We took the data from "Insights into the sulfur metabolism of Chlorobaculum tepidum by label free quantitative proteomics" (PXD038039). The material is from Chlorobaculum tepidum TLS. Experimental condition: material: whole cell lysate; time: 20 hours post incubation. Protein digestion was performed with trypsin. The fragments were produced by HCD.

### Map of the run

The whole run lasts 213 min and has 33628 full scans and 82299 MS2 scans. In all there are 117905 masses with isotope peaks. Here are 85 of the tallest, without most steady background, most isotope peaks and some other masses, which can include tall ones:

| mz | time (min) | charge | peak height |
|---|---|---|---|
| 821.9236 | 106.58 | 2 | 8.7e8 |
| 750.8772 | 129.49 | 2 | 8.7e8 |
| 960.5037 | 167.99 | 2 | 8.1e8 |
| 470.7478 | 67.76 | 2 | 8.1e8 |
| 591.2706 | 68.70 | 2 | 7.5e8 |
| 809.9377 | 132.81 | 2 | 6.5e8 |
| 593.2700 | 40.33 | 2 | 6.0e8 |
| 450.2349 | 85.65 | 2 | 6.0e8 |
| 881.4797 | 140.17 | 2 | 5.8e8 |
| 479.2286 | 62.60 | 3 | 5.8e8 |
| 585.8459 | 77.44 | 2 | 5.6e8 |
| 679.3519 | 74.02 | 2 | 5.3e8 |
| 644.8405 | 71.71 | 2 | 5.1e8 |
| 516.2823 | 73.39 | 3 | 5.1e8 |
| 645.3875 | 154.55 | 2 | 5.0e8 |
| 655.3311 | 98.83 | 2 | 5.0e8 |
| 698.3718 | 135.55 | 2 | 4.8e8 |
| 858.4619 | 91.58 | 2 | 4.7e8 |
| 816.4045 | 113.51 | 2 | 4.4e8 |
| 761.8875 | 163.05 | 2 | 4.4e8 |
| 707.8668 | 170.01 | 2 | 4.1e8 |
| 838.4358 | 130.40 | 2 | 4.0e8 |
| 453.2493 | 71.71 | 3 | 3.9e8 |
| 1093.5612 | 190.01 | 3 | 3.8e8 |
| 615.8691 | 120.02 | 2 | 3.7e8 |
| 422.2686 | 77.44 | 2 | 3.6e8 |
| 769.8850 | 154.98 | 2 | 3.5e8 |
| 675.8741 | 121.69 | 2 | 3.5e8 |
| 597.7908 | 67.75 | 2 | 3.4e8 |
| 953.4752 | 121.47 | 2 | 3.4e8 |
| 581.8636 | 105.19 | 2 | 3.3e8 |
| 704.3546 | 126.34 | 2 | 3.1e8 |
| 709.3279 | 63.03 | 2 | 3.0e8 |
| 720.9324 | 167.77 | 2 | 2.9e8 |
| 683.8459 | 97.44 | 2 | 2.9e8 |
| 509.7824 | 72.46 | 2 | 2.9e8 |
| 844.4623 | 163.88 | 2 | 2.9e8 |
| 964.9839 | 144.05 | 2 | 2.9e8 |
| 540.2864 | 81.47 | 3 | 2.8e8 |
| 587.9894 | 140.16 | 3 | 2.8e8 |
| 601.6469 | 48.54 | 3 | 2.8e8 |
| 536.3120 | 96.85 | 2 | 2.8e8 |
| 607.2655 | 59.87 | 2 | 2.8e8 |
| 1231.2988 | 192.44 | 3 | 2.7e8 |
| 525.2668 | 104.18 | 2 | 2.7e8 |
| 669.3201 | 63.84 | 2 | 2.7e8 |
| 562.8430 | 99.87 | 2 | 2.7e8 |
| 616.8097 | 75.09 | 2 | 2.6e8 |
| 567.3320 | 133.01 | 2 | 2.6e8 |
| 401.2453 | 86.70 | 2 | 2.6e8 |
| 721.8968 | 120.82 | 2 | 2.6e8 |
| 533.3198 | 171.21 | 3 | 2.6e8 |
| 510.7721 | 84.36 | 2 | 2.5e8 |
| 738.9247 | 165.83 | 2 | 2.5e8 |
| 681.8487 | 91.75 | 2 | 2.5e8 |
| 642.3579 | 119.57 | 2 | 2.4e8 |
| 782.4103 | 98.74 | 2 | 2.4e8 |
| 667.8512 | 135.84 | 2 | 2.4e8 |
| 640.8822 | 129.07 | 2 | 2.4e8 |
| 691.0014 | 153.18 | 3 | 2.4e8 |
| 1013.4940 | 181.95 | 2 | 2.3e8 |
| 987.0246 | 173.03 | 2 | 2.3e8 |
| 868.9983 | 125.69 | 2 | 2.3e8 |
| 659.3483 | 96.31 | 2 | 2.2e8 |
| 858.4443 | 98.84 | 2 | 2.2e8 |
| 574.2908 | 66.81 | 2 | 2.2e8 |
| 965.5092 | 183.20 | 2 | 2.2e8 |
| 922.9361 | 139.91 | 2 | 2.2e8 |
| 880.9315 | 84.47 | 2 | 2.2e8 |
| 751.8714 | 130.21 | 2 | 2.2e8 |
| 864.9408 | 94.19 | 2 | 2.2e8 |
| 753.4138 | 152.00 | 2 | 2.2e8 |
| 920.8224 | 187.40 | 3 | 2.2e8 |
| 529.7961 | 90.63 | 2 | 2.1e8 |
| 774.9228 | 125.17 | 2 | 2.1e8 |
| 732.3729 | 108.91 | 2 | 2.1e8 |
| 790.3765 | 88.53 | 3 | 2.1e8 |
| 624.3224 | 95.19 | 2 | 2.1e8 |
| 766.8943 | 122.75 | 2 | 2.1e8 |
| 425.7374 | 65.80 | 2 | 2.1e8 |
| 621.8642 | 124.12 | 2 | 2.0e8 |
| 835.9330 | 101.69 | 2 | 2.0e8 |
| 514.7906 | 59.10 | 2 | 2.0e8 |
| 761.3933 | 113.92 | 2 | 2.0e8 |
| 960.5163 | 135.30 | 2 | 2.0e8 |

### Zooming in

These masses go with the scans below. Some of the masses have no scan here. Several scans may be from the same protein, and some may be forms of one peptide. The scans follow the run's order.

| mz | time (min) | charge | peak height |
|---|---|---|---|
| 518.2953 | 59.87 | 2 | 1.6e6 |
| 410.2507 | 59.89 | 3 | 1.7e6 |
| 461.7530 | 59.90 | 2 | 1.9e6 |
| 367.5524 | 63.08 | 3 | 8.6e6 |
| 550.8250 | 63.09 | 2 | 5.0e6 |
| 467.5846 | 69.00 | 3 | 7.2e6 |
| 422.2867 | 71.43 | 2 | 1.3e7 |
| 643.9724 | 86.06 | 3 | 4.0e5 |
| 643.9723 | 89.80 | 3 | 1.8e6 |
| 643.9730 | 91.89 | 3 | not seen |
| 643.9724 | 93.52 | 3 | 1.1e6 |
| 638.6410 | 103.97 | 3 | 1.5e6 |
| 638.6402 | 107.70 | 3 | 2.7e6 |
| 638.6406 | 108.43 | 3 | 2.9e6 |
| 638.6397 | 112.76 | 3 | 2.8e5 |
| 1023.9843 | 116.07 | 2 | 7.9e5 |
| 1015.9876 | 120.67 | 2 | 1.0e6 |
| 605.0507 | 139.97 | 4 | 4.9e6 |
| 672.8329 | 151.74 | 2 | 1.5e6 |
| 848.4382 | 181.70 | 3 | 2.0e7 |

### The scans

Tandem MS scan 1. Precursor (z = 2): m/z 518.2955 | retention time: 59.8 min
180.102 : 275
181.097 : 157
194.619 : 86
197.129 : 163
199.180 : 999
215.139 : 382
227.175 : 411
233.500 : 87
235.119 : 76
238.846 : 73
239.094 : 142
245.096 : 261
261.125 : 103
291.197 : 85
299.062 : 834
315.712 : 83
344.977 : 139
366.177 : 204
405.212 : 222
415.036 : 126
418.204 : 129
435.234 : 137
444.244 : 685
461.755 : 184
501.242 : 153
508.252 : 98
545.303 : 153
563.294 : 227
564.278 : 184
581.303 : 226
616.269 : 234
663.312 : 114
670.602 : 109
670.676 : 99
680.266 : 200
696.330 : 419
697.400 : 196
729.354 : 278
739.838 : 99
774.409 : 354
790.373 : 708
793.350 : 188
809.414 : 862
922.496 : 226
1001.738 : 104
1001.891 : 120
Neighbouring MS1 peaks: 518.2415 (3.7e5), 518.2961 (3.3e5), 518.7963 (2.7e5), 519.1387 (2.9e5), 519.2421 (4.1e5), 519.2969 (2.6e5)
Annotation: y4 444.244; y5 +H 581.303; y6 +D 696.330; y7 +I 809.414; y7²⁺ 405.212; y8 +L 922.496; y8²⁺ 461.755; b2 +IL 227.175; y5-H2O 563.294; y5-NH3 564.278; a2 199.180; HP internal 235.119; IDH internal 366.177
Peptide candidates:
1) ILIDHPAEK (firm)
From: Bacteriochlorophyll synthase, 34 kDa subunit (bchG, H2VFJ6)

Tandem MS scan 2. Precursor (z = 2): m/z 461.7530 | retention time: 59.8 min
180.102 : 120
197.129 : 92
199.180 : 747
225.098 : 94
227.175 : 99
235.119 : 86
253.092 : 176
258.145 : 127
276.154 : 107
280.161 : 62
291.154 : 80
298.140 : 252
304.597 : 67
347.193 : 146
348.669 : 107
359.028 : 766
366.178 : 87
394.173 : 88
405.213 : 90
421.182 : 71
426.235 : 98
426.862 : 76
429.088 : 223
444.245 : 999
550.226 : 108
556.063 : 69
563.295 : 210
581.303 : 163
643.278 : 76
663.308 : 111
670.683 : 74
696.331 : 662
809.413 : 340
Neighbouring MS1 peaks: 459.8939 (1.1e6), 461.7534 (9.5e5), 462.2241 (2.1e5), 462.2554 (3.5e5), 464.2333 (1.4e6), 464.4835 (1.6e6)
Compared with scan 1, the neutral mass is about 113.08 Da lighter. The two peak together, so the shorter may have broken off the longer in the ion source. Shared peaks include scan 1's b2, y4, y5, y6, y7 and y7²⁺.
Annotation: y2 +EK 276.154; y3 +A 347.193; y4 +P 444.245; y5 +H 581.303; y5²⁺ 291.154; y6 +D 696.331; y6²⁺ 348.669; y7 +I 809.413; y7²⁺ 405.213; b2 +LI 227.175; y2-H2O 258.145; y4-H2O 426.235; y5-H2O 563.295; a2 199.180; DH-CO internal 225.098; HP internal 235.119; DH internal 253.092; PAE internal 298.140; IDH internal 366.178; DHPA internal 421.182
Peptide candidates:
1) LIDHPAEK (firm)
From: Bacteriochlorophyll synthase, 34 kDa subunit (bchG, H2VFJ6)

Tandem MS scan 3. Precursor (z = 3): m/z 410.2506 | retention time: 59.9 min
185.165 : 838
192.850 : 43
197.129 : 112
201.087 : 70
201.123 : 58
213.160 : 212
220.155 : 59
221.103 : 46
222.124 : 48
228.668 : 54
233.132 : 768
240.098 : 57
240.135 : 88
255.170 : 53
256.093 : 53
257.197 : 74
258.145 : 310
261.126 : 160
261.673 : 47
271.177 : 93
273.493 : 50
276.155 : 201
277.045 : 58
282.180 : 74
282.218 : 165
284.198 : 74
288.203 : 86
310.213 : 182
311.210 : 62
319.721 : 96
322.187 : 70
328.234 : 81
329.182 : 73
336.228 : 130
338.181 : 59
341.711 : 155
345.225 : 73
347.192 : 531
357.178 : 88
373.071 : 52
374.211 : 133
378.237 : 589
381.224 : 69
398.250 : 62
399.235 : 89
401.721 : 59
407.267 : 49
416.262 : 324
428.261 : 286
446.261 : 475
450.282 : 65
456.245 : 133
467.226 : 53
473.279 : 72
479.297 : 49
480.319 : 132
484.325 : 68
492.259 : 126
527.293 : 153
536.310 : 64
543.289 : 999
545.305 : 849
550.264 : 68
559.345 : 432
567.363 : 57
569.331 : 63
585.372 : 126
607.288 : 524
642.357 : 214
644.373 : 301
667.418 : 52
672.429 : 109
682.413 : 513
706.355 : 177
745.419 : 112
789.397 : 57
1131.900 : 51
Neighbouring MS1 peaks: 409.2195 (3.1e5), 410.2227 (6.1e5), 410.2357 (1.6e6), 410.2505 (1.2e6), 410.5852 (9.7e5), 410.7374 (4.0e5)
Annotation: y2 +LR 288.203; y3 +Q 416.262; y4 +E 545.305; y5 +V 644.373; y6 +T 745.419; b2 +KK 257.197; b5 +GVA 484.325; b6 +T 585.372; y2-NH3 271.177; y3-H2O 398.250; y3-NH3 399.235; y4-H2O 527.293; b6-H2O 567.363; b7-NH3 667.418
Peptide candidates:
1) KKGVATVEQLR (firm)
From: Peroxiredoxin family protein (CT0861, Q8KE31)
Likely co-fragmented peptide: M[+15.9949]LIVAEK (2+, m/z 410.24): b2 261.126; y2 276.155; y3 347.192; b3 374.211; y4 446.261; b4 473.279; y5 559.345; y6 672.429

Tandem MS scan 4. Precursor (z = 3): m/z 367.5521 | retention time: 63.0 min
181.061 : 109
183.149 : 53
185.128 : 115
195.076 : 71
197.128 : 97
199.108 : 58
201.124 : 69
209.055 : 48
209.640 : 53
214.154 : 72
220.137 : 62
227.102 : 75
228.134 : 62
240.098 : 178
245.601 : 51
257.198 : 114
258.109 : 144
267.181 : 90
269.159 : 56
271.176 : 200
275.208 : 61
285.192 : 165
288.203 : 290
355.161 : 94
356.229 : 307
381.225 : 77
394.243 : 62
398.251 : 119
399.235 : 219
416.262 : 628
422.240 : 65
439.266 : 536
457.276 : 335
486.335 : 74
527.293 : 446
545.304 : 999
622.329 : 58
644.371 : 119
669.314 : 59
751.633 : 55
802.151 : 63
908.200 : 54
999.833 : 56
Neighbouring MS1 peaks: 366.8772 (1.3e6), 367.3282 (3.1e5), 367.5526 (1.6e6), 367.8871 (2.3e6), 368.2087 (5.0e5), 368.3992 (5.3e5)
Compared with scan 3, the neutral mass is about 128.10 Da lighter. Recurring here: scan 3's y2, y3, y4 and y5. Moved by the same mass: scan 3's b5 to 356.229 (b4 here), b6 to 457.276 (b5 here).
Annotation: y2 +LR 288.203; y3 +Q 416.262; y4 +E 545.304; y5 +V 644.371; b3 +KGV 285.192; b4 +A 356.229; b5 +T 457.276; y2-NH3 271.176; y3-H2O 398.251; y3-NH3 399.235; y4-H2O 527.293; b3-H2O 267.181; b5-H2O 439.266; b5-H2O²⁺ 220.137; a3 257.198; TV internal 201.124; GVA internal 228.134; EQ-H2O internal 240.098; EQ internal 258.109
Peptide candidates:
1) KGVATVEQLR (firm)
From: Peroxiredoxin family protein (CT0861, Q8KE31)

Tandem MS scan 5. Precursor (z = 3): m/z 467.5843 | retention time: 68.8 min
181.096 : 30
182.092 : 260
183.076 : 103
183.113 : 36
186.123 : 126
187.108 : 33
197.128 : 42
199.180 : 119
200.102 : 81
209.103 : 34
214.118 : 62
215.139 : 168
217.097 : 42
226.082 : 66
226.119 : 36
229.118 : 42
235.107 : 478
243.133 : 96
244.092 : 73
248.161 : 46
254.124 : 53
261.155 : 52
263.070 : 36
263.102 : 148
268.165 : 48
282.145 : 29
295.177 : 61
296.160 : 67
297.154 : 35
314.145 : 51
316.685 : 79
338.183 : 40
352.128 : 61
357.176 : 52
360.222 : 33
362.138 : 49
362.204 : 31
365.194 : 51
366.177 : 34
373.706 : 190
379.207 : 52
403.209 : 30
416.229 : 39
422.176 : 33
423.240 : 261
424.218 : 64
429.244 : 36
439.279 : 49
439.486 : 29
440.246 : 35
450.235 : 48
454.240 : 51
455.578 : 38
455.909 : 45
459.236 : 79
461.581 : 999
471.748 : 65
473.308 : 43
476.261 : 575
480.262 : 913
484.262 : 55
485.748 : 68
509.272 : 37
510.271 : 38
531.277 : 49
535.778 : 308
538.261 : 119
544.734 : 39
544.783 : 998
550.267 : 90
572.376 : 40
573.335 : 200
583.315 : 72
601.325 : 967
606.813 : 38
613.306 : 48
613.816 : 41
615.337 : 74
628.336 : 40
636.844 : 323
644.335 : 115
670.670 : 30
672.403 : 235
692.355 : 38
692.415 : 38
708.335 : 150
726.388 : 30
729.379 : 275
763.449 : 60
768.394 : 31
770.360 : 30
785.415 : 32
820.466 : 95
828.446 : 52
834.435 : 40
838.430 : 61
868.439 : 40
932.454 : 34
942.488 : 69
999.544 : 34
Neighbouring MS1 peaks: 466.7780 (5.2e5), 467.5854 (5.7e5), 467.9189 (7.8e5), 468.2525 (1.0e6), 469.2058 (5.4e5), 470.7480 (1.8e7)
Annotation: y3 +GFR 379.207; y4 +P 476.261; y5²⁺ +R 316.685; y6²⁺ +N 373.706; y7²⁺ +V 423.240; y8²⁺ +N 480.262; y9²⁺ +E 544.783; y10²⁺ +L 601.325; y11²⁺ +A 636.844; b2 +QA 200.102; b11²⁺ 613.816; y4-NH3 459.236; y5-NH3 615.337; y6-NH3 729.379; y6-NH3²⁺ 365.194; y7-NH3 828.446; y8-NH3 942.488; y8-NH3²⁺ 471.748; y9-H2O²⁺ 535.778; y11-NH3²⁺ 628.336; b2-H2O 182.092; b2-NH3 183.076; b3-H2O 295.177; b3-NH3 296.160; b4-H2O 424.218; b5-H2O 538.261; b8-H2O²⁺ 454.240; b10-H2O²⁺ 531.277; prec-H2O³⁺ 461.581; NV-CO internal 186.123; NV internal 214.118; LE-CO internal 215.139; EN-H2O internal 226.082; LE internal 243.133; EN internal 244.092; LEN internal 357.176; NVNR internal 484.262
Peptide candidates:
1) QALENVNRPGFR (firm)
From: Bacteriochlorophyll synthase, 34 kDa subunit (bchG, H2VFJ6)

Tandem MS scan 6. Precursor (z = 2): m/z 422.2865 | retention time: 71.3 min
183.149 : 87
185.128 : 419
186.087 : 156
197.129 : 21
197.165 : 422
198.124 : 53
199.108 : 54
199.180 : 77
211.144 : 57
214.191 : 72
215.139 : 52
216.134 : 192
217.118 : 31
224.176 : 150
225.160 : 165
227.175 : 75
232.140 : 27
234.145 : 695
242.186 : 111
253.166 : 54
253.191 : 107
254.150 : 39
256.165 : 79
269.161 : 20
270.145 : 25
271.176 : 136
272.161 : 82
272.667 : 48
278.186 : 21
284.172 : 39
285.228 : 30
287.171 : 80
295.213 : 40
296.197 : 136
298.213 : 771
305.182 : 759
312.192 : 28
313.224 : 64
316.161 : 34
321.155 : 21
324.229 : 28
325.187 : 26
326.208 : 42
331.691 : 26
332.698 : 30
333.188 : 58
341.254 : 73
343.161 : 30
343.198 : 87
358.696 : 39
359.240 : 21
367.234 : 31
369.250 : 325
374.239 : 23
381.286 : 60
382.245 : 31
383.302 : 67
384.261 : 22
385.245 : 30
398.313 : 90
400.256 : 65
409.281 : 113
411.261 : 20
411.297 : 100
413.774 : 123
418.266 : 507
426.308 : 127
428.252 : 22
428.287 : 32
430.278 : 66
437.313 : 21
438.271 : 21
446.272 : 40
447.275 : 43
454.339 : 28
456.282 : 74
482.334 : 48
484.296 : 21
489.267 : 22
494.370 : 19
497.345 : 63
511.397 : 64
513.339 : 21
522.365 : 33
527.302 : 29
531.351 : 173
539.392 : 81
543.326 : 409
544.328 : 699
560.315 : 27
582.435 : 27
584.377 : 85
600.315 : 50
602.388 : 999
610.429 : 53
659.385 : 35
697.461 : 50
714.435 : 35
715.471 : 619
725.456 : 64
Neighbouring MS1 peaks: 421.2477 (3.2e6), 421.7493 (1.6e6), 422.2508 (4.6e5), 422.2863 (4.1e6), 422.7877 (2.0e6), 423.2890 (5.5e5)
Annotation: y2 +SK 234.145; y3 +A 305.182; y4 +I 418.266; y5 +I 531.351; y6 +A 602.388; y7 +L 715.471; b2 +KL 242.186; b3 +A 313.224; b4 +I 426.308; b5 +I 539.392; b6 +A 610.429; b7 +S 697.461; y2-H2O 216.134; y2-NH3 217.118; y3-H2O 287.171; y4-H2O 400.256; y5-H2O 513.339; y6-H2O 584.377; b2-H2O 224.176; b2-NH3 225.160; b3-H2O 295.213; b3-NH3 296.197; b4-NH3 409.281; b5-NH3 522.365; a2 214.191; a3 285.228; a4 398.313; a5 511.397; a6 582.435; prec-NH3²⁺ 413.774; LA internal 185.128; II-CO internal 199.180; II internal 227.175; IAS-H2O internal 254.150; IAS internal 272.161; LAI internal 298.213; AIIA internal 369.250; IIAS internal 385.245; LAII internal 411.297
Peptide candidates:
1) KLAIIASK (firm)
From: Peroxiredoxin family protein (CT0861, Q8KE31)
Likely co-fragmented peptide: GAGIPLTGR (2+, m/z 421.25): b3 186.087; y2 232.140; y3 333.188; y4 446.272; y5 543.326

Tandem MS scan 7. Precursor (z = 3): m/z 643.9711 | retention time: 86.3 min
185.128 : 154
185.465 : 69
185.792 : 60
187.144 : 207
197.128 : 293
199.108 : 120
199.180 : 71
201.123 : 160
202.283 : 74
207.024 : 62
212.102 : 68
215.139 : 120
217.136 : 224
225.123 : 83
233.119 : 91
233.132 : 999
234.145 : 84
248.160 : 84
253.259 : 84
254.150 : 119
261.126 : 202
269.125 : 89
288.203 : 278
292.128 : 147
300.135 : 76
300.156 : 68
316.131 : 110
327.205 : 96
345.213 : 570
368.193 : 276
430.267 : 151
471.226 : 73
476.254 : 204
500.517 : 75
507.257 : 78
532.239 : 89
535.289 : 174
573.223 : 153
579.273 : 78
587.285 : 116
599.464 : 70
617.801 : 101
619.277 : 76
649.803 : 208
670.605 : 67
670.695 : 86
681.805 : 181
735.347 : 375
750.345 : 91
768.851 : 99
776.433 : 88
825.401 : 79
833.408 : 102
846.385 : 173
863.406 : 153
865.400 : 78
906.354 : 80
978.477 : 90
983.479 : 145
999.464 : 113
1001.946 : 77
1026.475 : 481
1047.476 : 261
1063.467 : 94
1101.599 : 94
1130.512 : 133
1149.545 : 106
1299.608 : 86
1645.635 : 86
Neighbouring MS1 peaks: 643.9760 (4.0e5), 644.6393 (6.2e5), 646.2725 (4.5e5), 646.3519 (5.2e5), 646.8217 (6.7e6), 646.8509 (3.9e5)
Annotation: y2 +SK 234.145; y5 +PFG 535.289; y9 1063.467; y9²⁺ 532.239; y12²⁺ +PAM 681.805; y16²⁺ 865.400; b2 +VT 201.123; y10-CH4SO 1130.512; y12-CH4SO²⁺ 649.803
Peptide candidates:
1) VTPVGNPAMPM[+15.9949]HM[+15.9949]PFGSK (tentative)
2) VTPVGNPAM[+15.9949]PMHM[+15.9949]PFGSK (speculative)
3) VTPVGNPAM[+15.9949]PM[+15.9949]HMPFGSK (speculative)
Too few site-determining ions to place the modification firmly.
From: Peroxiredoxin family protein (CT0861, Q8KE31)
Likely co-fragmented peptide: M[+15.9949]IYQMQMPTK (2+, m/z 643.80): y2 248.160; b2 261.126; y3 345.213; y4 476.254; y7 863.406; y8 1026.475

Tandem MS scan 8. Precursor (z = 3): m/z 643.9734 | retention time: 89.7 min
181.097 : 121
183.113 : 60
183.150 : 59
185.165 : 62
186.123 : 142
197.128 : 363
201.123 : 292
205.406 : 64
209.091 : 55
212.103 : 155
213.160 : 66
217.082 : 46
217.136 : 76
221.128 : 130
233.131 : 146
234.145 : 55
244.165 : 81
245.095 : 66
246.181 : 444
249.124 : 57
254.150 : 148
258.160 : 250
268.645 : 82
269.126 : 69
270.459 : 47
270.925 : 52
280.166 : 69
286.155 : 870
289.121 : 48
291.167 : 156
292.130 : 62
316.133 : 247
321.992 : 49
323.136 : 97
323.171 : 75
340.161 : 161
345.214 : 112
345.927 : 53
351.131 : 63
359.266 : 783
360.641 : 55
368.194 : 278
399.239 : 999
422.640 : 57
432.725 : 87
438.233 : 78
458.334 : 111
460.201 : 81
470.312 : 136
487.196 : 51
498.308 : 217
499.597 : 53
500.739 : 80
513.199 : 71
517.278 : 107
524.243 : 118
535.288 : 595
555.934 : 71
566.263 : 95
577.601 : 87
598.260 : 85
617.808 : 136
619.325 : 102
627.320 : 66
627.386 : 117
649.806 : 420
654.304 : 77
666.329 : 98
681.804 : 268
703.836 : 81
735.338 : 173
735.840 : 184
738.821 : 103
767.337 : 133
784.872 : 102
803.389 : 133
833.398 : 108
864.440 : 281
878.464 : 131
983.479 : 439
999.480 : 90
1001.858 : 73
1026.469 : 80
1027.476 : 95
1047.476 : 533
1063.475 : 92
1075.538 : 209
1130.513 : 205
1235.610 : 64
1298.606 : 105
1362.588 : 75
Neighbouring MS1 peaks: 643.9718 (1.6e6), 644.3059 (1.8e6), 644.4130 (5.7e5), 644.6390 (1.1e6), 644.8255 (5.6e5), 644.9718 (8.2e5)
Annotation: y2 +SK 234.145; y3 +G 291.167; y4 +F 438.233; y5 +P 535.288; y6 +M 666.329; y7 +H 803.389; y9 +PM[+15.9949] 1047.476; y9²⁺ 524.243; y12²⁺ +PAM[+15.9949] 681.804; y13²⁺ +N 738.821; y14²⁺ +G 767.337; b2 +VT 201.123; y5-H2O 517.278; y9-CH4SO 983.479; y10-CH4SO 1130.513; y12-CH4SO 1298.606; y12-CH4SO²⁺ 649.806; y14-CH4SO²⁺ 735.338; b2-H2O 183.113; b3-H2O 280.166; PVG internal 254.150; GNP internal 269.126; FGS internal 292.130; PAM[+15.9949] internal 316.133; GNPA internal 340.161; PVGN internal 368.194; PM[+15.9949]HM internal 513.199; y14-CH4SO²⁺ iso1 735.840
Peptide candidates:
1) VTPVGNPAM[+15.9949]PM[+15.9949]HMPFGSK (firm)
From: Peroxiredoxin family protein (CT0861, Q8KE31)

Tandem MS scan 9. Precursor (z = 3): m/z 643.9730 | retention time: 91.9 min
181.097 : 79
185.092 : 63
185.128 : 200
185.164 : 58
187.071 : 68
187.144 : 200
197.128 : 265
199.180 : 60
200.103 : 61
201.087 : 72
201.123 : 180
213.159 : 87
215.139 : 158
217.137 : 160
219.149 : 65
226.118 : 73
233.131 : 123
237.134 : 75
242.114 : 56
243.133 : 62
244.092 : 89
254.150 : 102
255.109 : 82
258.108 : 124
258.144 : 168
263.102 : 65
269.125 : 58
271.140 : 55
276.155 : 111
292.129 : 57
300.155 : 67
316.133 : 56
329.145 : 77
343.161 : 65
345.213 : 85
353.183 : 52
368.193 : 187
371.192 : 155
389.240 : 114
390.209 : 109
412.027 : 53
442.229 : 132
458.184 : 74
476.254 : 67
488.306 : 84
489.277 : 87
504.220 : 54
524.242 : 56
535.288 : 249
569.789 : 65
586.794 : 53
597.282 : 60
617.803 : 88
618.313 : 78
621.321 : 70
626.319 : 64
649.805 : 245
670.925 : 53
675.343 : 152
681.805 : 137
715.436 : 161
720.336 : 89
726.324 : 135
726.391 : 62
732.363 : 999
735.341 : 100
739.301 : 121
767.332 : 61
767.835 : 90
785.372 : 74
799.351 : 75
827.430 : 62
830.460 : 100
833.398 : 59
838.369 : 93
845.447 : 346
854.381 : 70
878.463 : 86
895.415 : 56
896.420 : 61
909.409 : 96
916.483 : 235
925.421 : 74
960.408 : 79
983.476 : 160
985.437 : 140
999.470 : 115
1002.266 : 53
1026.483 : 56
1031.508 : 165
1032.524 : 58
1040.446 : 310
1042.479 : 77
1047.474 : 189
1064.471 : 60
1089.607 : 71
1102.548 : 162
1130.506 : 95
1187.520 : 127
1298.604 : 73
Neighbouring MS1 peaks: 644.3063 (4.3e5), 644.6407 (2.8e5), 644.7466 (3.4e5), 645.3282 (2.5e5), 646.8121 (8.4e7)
The same precursor as scan 8, but 2 min later. Recurring here: that scan's b2, y5, y9, y9²⁺, y12²⁺ and y14²⁺.
Annotation: y5 535.288; y9 1047.474; y9²⁺ 524.242; y12²⁺ +PAM[+15.9949] 681.805; y14²⁺ +GN 767.332; b2 +VT 201.123; y7-H2O 785.372; y9-CH4SO 983.476; y10-CH4SO 1130.506; y12-CH4SO 1298.604; y12-CH4SO²⁺ 649.805; y14-CH4SO²⁺ 735.341; b10-CH4SO 916.483; y14²⁺ iso1 767.835
Peptide candidates:
1) VTPVGNPAM[+15.9949]PM[+15.9949]HMPFGSK (fair)
2) VTPVGNPAM[+15.9949]PMHM[+15.9949]PFGSK (speculative)
Too few site-determining ions to place the modification firmly.
From: Peroxiredoxin family protein (CT0861, Q8KE31)

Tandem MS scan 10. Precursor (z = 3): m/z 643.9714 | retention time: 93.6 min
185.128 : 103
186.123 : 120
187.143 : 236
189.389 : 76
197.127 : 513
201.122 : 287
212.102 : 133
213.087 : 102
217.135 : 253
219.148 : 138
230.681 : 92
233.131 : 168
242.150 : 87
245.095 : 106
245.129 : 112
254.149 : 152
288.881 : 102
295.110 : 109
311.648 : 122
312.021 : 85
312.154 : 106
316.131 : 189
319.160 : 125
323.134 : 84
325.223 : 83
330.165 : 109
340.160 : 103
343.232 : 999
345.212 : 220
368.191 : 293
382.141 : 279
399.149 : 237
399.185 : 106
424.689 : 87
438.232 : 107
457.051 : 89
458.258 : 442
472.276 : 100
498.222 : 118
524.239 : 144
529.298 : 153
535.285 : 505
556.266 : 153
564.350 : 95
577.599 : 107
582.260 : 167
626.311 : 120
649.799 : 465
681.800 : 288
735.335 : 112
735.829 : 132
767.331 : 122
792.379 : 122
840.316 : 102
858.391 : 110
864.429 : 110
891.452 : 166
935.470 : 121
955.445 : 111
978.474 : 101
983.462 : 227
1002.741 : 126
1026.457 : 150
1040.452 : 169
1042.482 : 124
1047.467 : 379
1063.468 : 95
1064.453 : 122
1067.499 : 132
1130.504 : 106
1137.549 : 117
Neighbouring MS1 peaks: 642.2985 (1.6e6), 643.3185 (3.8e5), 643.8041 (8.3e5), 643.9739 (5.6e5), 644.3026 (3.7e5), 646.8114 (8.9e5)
Annotation: y4 438.232; y5 +P 535.285; y9 1047.467; y9²⁺ 524.239; y12²⁺ +PAM[+15.9949] 681.800; y14²⁺ +GN 767.331; b2 +VT 201.122; y10-CH4SO 1130.504; y12-CH4SO²⁺ 649.799; y14-CH4SO²⁺ 735.335
Peptide candidates:
1) VTPVGNPAM[+15.9949]PM[+15.9949]HMPFGSK (tentative)
2) VTPVGNPAM[+15.9949]PMHM[+15.9949]PFGSK (tentative)
Too few site-determining ions to place the modification firmly.
From: Peroxiredoxin family protein (CT0861, Q8KE31)

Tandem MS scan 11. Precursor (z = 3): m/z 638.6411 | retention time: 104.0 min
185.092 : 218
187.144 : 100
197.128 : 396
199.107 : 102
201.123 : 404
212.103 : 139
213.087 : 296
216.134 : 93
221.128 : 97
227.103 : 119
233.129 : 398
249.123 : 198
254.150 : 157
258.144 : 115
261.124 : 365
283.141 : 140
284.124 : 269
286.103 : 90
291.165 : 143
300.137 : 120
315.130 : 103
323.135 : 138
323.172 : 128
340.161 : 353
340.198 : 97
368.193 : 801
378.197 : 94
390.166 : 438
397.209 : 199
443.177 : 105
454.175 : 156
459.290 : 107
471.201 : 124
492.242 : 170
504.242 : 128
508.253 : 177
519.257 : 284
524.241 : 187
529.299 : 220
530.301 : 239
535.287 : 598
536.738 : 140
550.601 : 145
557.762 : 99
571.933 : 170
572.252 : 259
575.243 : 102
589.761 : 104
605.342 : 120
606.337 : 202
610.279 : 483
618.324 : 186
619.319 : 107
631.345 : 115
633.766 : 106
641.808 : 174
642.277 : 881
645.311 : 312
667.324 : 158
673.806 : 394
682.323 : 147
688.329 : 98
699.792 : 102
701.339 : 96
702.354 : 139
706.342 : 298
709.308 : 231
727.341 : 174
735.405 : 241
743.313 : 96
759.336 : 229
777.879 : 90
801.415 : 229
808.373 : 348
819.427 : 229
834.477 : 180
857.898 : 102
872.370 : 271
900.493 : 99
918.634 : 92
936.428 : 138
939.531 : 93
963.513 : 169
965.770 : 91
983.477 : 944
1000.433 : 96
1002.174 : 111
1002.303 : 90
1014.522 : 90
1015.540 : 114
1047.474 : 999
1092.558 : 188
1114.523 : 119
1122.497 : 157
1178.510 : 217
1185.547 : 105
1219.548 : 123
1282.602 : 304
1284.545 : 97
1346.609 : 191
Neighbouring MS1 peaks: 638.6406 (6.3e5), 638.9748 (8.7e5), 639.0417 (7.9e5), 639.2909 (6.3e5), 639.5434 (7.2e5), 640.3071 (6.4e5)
Compared with scan 8, this peptide measures about 16.00 Da lighter. Recurring here: scan 8's b2, y3, y5, y9 and y9²⁺. Moved by the same mass, divided by the ion's charge: scan 8's y12²⁺ to 673.806, y14²⁺ to 759.336.
Annotation: y3 +GSK 291.165; y5 +PF 535.287; y6 +M[+15.9949] 682.323; y9 +PMH 1047.474; y9²⁺ 524.241; y10 +M 1178.510; y10²⁺ 589.761; y12 +PA 1346.609; y12²⁺ 673.806; y14²⁺ +GN 759.336; y16³⁺ +PV 571.933; b2 +VT 201.123; y2-H2O 216.134; y6-CH4SO 618.324; y9-CH4SO 983.477; y9-CH4SO²⁺ 492.242; y10-CH4SO 1114.523; y10-CH4SO²⁺ 557.762; y11-CH4SO 1185.547; y12-CH4SO 1282.602; y12-CH4SO²⁺ 641.808; y14-CH4SO²⁺ 727.341
Peptide candidates:
1) VTPVGNPAMPMHM[+15.9949]PFGSK (good)
From: Peroxiredoxin family protein (CT0861, Q8KE31)

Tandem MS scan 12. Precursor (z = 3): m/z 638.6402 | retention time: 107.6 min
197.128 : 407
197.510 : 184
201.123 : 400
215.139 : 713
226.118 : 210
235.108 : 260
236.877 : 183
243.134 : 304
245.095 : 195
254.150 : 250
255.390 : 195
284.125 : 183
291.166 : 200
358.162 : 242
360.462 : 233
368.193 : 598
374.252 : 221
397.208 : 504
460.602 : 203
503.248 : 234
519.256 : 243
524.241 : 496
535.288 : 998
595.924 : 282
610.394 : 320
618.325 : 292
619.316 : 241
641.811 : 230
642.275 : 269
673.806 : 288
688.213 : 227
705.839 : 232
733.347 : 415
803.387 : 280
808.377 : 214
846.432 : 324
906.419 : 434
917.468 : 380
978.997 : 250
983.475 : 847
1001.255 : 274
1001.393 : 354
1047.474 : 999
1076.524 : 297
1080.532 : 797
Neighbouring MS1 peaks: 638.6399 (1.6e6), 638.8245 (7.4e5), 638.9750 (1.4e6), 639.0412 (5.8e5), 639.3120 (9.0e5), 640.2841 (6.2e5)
Same precursor as scan 11, but 4 min later. A modification may sit on another residue here, which would move the fragments between the two sites. Recurring here: that scan's b2, y3, y5, y9, y9²⁺ and y12²⁺.
Annotation: y3 +GSK 291.166; y5 +PF 535.288; y7 +HM 803.387; y9 +PM[+15.9949] 1047.474; y9²⁺ 524.241; y12²⁺ +PAM 673.806; b2 +VT 201.123; y9-CH4SO 983.475; y12-CH4SO²⁺ 641.811; PVG internal 254.150; PVGN internal 368.193
Peptide candidates:
1) VTPVGNPAMPM[+15.9949]HMPFGSK (good)
From: Peroxiredoxin family protein (CT0861, Q8KE31)
Likely co-fragmented peptide: LEDFGNGVYALDEDARK (3+, m/z 637.98): b2 243.134; b3 358.162; y3 374.252; y5 618.325; y6 733.347; y7 846.432; y8 917.468; y9 1080.532

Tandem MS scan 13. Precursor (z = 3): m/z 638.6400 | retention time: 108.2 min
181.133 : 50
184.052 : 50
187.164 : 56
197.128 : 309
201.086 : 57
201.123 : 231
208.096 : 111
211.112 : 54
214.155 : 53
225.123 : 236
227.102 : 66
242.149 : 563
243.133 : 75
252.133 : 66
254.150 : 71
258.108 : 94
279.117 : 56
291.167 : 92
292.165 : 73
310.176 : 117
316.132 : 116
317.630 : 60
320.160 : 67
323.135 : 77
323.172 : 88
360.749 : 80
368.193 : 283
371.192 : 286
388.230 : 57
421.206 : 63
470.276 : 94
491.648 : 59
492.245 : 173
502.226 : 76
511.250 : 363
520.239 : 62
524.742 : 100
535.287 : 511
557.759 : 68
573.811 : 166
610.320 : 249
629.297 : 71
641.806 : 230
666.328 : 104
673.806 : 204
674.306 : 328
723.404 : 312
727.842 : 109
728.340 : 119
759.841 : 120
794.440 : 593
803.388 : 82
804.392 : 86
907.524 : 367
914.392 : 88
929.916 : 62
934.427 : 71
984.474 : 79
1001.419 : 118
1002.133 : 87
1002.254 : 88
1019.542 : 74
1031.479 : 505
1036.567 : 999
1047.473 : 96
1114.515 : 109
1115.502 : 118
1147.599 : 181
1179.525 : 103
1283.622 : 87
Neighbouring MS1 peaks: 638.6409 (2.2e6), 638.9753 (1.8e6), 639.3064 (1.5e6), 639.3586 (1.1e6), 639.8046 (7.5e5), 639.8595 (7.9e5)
Same precursor as scan 12. A modification may sit on another residue here, which would move the fragments between the two sites. Recurring here: scan 12's b2, y3, y5, y7 and y12²⁺.
Annotation: y3 +GSK 291.167; y5 +PF 535.287; y6 +M 666.328; y7 +H 803.388; y8 +M 934.427; y9 +P 1031.479; y12²⁺ +PAM[+15.9949] 673.806; b2 +VT 201.123; y4-NH3 421.206; y10-CH4SO 1114.515; y12-CH4SO²⁺ 641.806; y12²⁺ iso1 674.306
Peptide candidates:
1) VTPVGNPAM[+15.9949]PMHMPFGSK (good)
From: Peroxiredoxin family protein (CT0861, Q8KE31)
Likely co-fragmented peptide: LQELALVNSYK (2+, m/z 639.36): b2 242.149; y2 310.176; b3 371.192; y4 511.250; y5 610.320; y6 723.404; y7 794.440; y8 907.524; y9 1036.567

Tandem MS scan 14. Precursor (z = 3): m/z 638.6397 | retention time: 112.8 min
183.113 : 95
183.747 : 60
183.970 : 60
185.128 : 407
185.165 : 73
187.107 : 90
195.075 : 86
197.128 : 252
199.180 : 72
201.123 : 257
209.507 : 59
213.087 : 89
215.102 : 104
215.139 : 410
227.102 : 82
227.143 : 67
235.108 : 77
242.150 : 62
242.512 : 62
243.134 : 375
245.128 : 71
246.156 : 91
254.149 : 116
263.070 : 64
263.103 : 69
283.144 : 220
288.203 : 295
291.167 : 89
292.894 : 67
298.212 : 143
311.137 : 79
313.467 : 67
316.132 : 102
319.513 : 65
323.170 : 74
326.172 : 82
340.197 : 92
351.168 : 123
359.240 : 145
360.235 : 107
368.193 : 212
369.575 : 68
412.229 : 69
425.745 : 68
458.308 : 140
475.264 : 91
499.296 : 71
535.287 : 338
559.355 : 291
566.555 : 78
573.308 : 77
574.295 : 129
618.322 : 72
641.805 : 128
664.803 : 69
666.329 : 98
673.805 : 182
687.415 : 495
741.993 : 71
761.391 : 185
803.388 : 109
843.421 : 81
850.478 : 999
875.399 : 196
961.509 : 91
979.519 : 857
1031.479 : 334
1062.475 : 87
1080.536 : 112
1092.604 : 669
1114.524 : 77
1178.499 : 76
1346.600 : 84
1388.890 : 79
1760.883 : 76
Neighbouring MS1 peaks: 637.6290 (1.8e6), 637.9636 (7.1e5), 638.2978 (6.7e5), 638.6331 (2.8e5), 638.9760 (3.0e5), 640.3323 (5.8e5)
The same precursor as scan 13, but 5 min later. Recurring here: that scan's b2, y3, y5, y6, y7, y9 and y12²⁺.
Annotation: y3 +GSK 291.167; y5 +PF 535.287; y6 +M 666.329; y7 +H 803.388; y9 +PM 1031.479; y12 +PAM[+15.9949] 1346.600; y12²⁺ 673.805; b2 +VT 201.123; y12-CH4SO²⁺ 641.805; y12-H2O²⁺ 664.803; b2-H2O 183.113; b17-H2O²⁺ 875.399
Peptide candidates:
1) VTPVGNPAM[+15.9949]PMHMPFGSK (good)
From: Peroxiredoxin family protein (CT0861, Q8KE31)
Likely co-fragmented peptide: AILEYQTVIAR (2+, m/z 638.87): b2 185.128; y2 246.156; b3 298.212; y3 359.240; y4 458.308; y5 559.355; y6 687.415; y7 850.478; y8 979.519; y9 1092.604

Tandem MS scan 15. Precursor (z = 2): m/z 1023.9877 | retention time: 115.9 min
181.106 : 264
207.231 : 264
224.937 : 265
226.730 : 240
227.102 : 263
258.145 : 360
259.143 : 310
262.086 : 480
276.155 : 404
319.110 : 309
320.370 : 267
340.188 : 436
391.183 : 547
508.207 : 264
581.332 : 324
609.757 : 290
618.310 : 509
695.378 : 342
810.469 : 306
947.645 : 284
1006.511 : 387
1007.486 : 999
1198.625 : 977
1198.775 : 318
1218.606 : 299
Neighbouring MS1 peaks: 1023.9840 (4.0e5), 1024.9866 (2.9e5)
Annotation: y2 +EK 276.155; y3 +D 391.183; y5 +NI 618.310; y10 1198.625; b2 +M[+15.9949]N 262.086; b3 +G 319.110; y2-H2O 258.145; PEL internal 340.188; PELQL internal 581.332; PELQLN internal 695.378
Peptide candidates:
1) M[+15.9949]NGSDTLNPELQLNIDEK (good)
From: Bacteriochlorophyll synthase, 34 kDa subunit (bchG, H2VFJ6)

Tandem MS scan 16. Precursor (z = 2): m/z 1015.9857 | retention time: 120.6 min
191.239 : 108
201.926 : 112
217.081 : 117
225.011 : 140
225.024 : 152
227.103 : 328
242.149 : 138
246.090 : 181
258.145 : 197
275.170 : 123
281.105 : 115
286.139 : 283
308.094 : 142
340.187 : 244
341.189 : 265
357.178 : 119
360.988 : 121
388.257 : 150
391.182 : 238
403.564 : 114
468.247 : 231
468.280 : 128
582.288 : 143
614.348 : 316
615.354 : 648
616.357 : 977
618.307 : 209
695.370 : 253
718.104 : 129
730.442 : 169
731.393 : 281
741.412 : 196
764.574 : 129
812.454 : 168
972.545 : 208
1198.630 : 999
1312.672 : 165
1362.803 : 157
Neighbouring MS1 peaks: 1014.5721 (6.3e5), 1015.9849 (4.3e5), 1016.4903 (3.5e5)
Relative to scan 15, the neutral mass is about 16.00 Da lighter. The peaks in common include scan 15's y3, y5 and y10.
Annotation: y3 +DEK 391.182; y5 +NI 618.307; y6 +L 731.393; y10 1198.630; y11 +N 1312.672; b2 +MN 246.090; y2-H2O 258.145; PEL internal 340.187; PELQ internal 468.247; PELQLN internal 695.370
Peptide candidates:
1) MNGSDTLNPELQLNIDEK (good)
From: Bacteriochlorophyll synthase, 34 kDa subunit (bchG, H2VFJ6)

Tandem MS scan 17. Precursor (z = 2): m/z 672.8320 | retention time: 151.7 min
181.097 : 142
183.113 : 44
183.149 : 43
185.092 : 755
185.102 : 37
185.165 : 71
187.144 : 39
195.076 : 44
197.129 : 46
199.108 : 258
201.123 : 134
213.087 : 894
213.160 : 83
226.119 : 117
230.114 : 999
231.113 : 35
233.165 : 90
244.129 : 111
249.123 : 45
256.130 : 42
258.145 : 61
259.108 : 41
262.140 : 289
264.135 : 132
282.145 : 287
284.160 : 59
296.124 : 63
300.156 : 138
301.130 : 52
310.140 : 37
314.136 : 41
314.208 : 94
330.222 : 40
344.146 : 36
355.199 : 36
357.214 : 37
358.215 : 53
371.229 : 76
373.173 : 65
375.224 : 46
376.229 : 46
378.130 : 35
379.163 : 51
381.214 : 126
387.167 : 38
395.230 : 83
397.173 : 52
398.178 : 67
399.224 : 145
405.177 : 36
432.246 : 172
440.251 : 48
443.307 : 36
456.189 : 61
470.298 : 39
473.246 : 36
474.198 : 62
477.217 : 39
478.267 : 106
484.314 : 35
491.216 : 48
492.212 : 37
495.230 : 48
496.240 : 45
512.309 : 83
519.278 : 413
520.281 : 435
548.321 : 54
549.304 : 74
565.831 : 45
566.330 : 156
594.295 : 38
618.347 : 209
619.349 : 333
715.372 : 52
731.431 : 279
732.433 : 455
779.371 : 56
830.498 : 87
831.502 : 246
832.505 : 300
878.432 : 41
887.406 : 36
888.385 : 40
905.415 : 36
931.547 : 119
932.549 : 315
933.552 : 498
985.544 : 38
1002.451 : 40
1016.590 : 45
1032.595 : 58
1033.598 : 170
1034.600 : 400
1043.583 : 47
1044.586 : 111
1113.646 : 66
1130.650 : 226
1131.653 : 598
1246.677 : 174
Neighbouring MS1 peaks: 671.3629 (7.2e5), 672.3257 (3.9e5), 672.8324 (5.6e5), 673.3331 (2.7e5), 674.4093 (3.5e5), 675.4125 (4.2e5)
Annotation: y2 +PN 230.114; y4 +PI 440.251; b3 +EFQ 405.177; b4 +S 492.212; b7 +INW 905.415; y2-NH3 213.087; b2-H2O 259.108; b3-H2O 387.167; b4-H2O 474.198; b7-H2O 887.406; b7-NH3 888.385; a2 249.123
Peptide candidates:
1) EFQSINWPIPN (firm)
From: Peroxiredoxin family protein (CT0861, Q8KE31)

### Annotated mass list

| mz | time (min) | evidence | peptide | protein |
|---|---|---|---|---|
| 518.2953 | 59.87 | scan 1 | ILIDHPAEK | bchG |
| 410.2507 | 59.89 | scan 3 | KKGVATVEQLR | Peroxiredoxin family protein (Q8KE31) |
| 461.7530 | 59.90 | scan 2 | LIDHPAEK | bchG |
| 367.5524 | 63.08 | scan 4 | KGVATVEQLR | Peroxiredoxin family protein (Q8KE31) |
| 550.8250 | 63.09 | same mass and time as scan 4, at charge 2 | KGVATVEQLR | Peroxiredoxin family protein (Q8KE31) |
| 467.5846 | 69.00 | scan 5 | QALENVNRPGFR | bchG |
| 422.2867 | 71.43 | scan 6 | KLAIIASK | Peroxiredoxin family protein (Q8KE31) |
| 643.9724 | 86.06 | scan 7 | VTPVGNPAMPM[+15.9949]HM[+15.9949]PFGSK (site uncertain) | Peroxiredoxin family protein (Q8KE31) |
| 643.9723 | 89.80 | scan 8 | VTPVGNPAM[+15.9949]PM[+15.9949]HMPFGSK | Peroxiredoxin family protein (Q8KE31) |
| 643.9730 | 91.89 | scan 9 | VTPVGNPAM[+15.9949]PM[+15.9949]HMPFGSK (site uncertain) | Peroxiredoxin family protein (Q8KE31) |
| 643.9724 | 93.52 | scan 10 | VTPVGNPAM[+15.9949]PM[+15.9949]HMPFGSK (site uncertain) | Peroxiredoxin family protein (Q8KE31) |
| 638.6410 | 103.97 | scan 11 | VTPVGNPAMPMHM[+15.9949]PFGSK | Peroxiredoxin family protein (Q8KE31) |
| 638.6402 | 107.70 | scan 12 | VTPVGNPAMPM[+15.9949]HMPFGSK | Peroxiredoxin family protein (Q8KE31) |
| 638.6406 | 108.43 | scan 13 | VTPVGNPAM[+15.9949]PMHMPFGSK | Peroxiredoxin family protein (Q8KE31) |
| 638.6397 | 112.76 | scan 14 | VTPVGNPAM[+15.9949]PMHMPFGSK | Peroxiredoxin family protein (Q8KE31) |
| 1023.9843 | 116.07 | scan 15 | M[+15.9949]NGSDTLNPELQLNIDEK | bchG |
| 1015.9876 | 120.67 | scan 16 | MNGSDTLNPELQLNIDEK | bchG |
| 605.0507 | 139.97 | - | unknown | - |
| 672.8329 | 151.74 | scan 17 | EFQSINWPIPN | Peroxiredoxin family protein (Q8KE31) |
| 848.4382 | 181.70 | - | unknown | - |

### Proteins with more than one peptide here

- Scans 1, 2, 5, 15 and 16: 4 peptides of Bacteriochlorophyll synthase, 34 kDa subunit (bchG, H2VFJ6). These scans cover residues 1-18, 34-45 and 297-305 of its 330 residues.
- Scans 3, 4, 6, 7, 8, 9, 10, 11, 12, 13, 14 and 17: 5 peptides of Peroxiredoxin family protein (CT0861, Q8KE31). These scans cover residues 6-13, 56-84 and 107-117 of its 169 residues.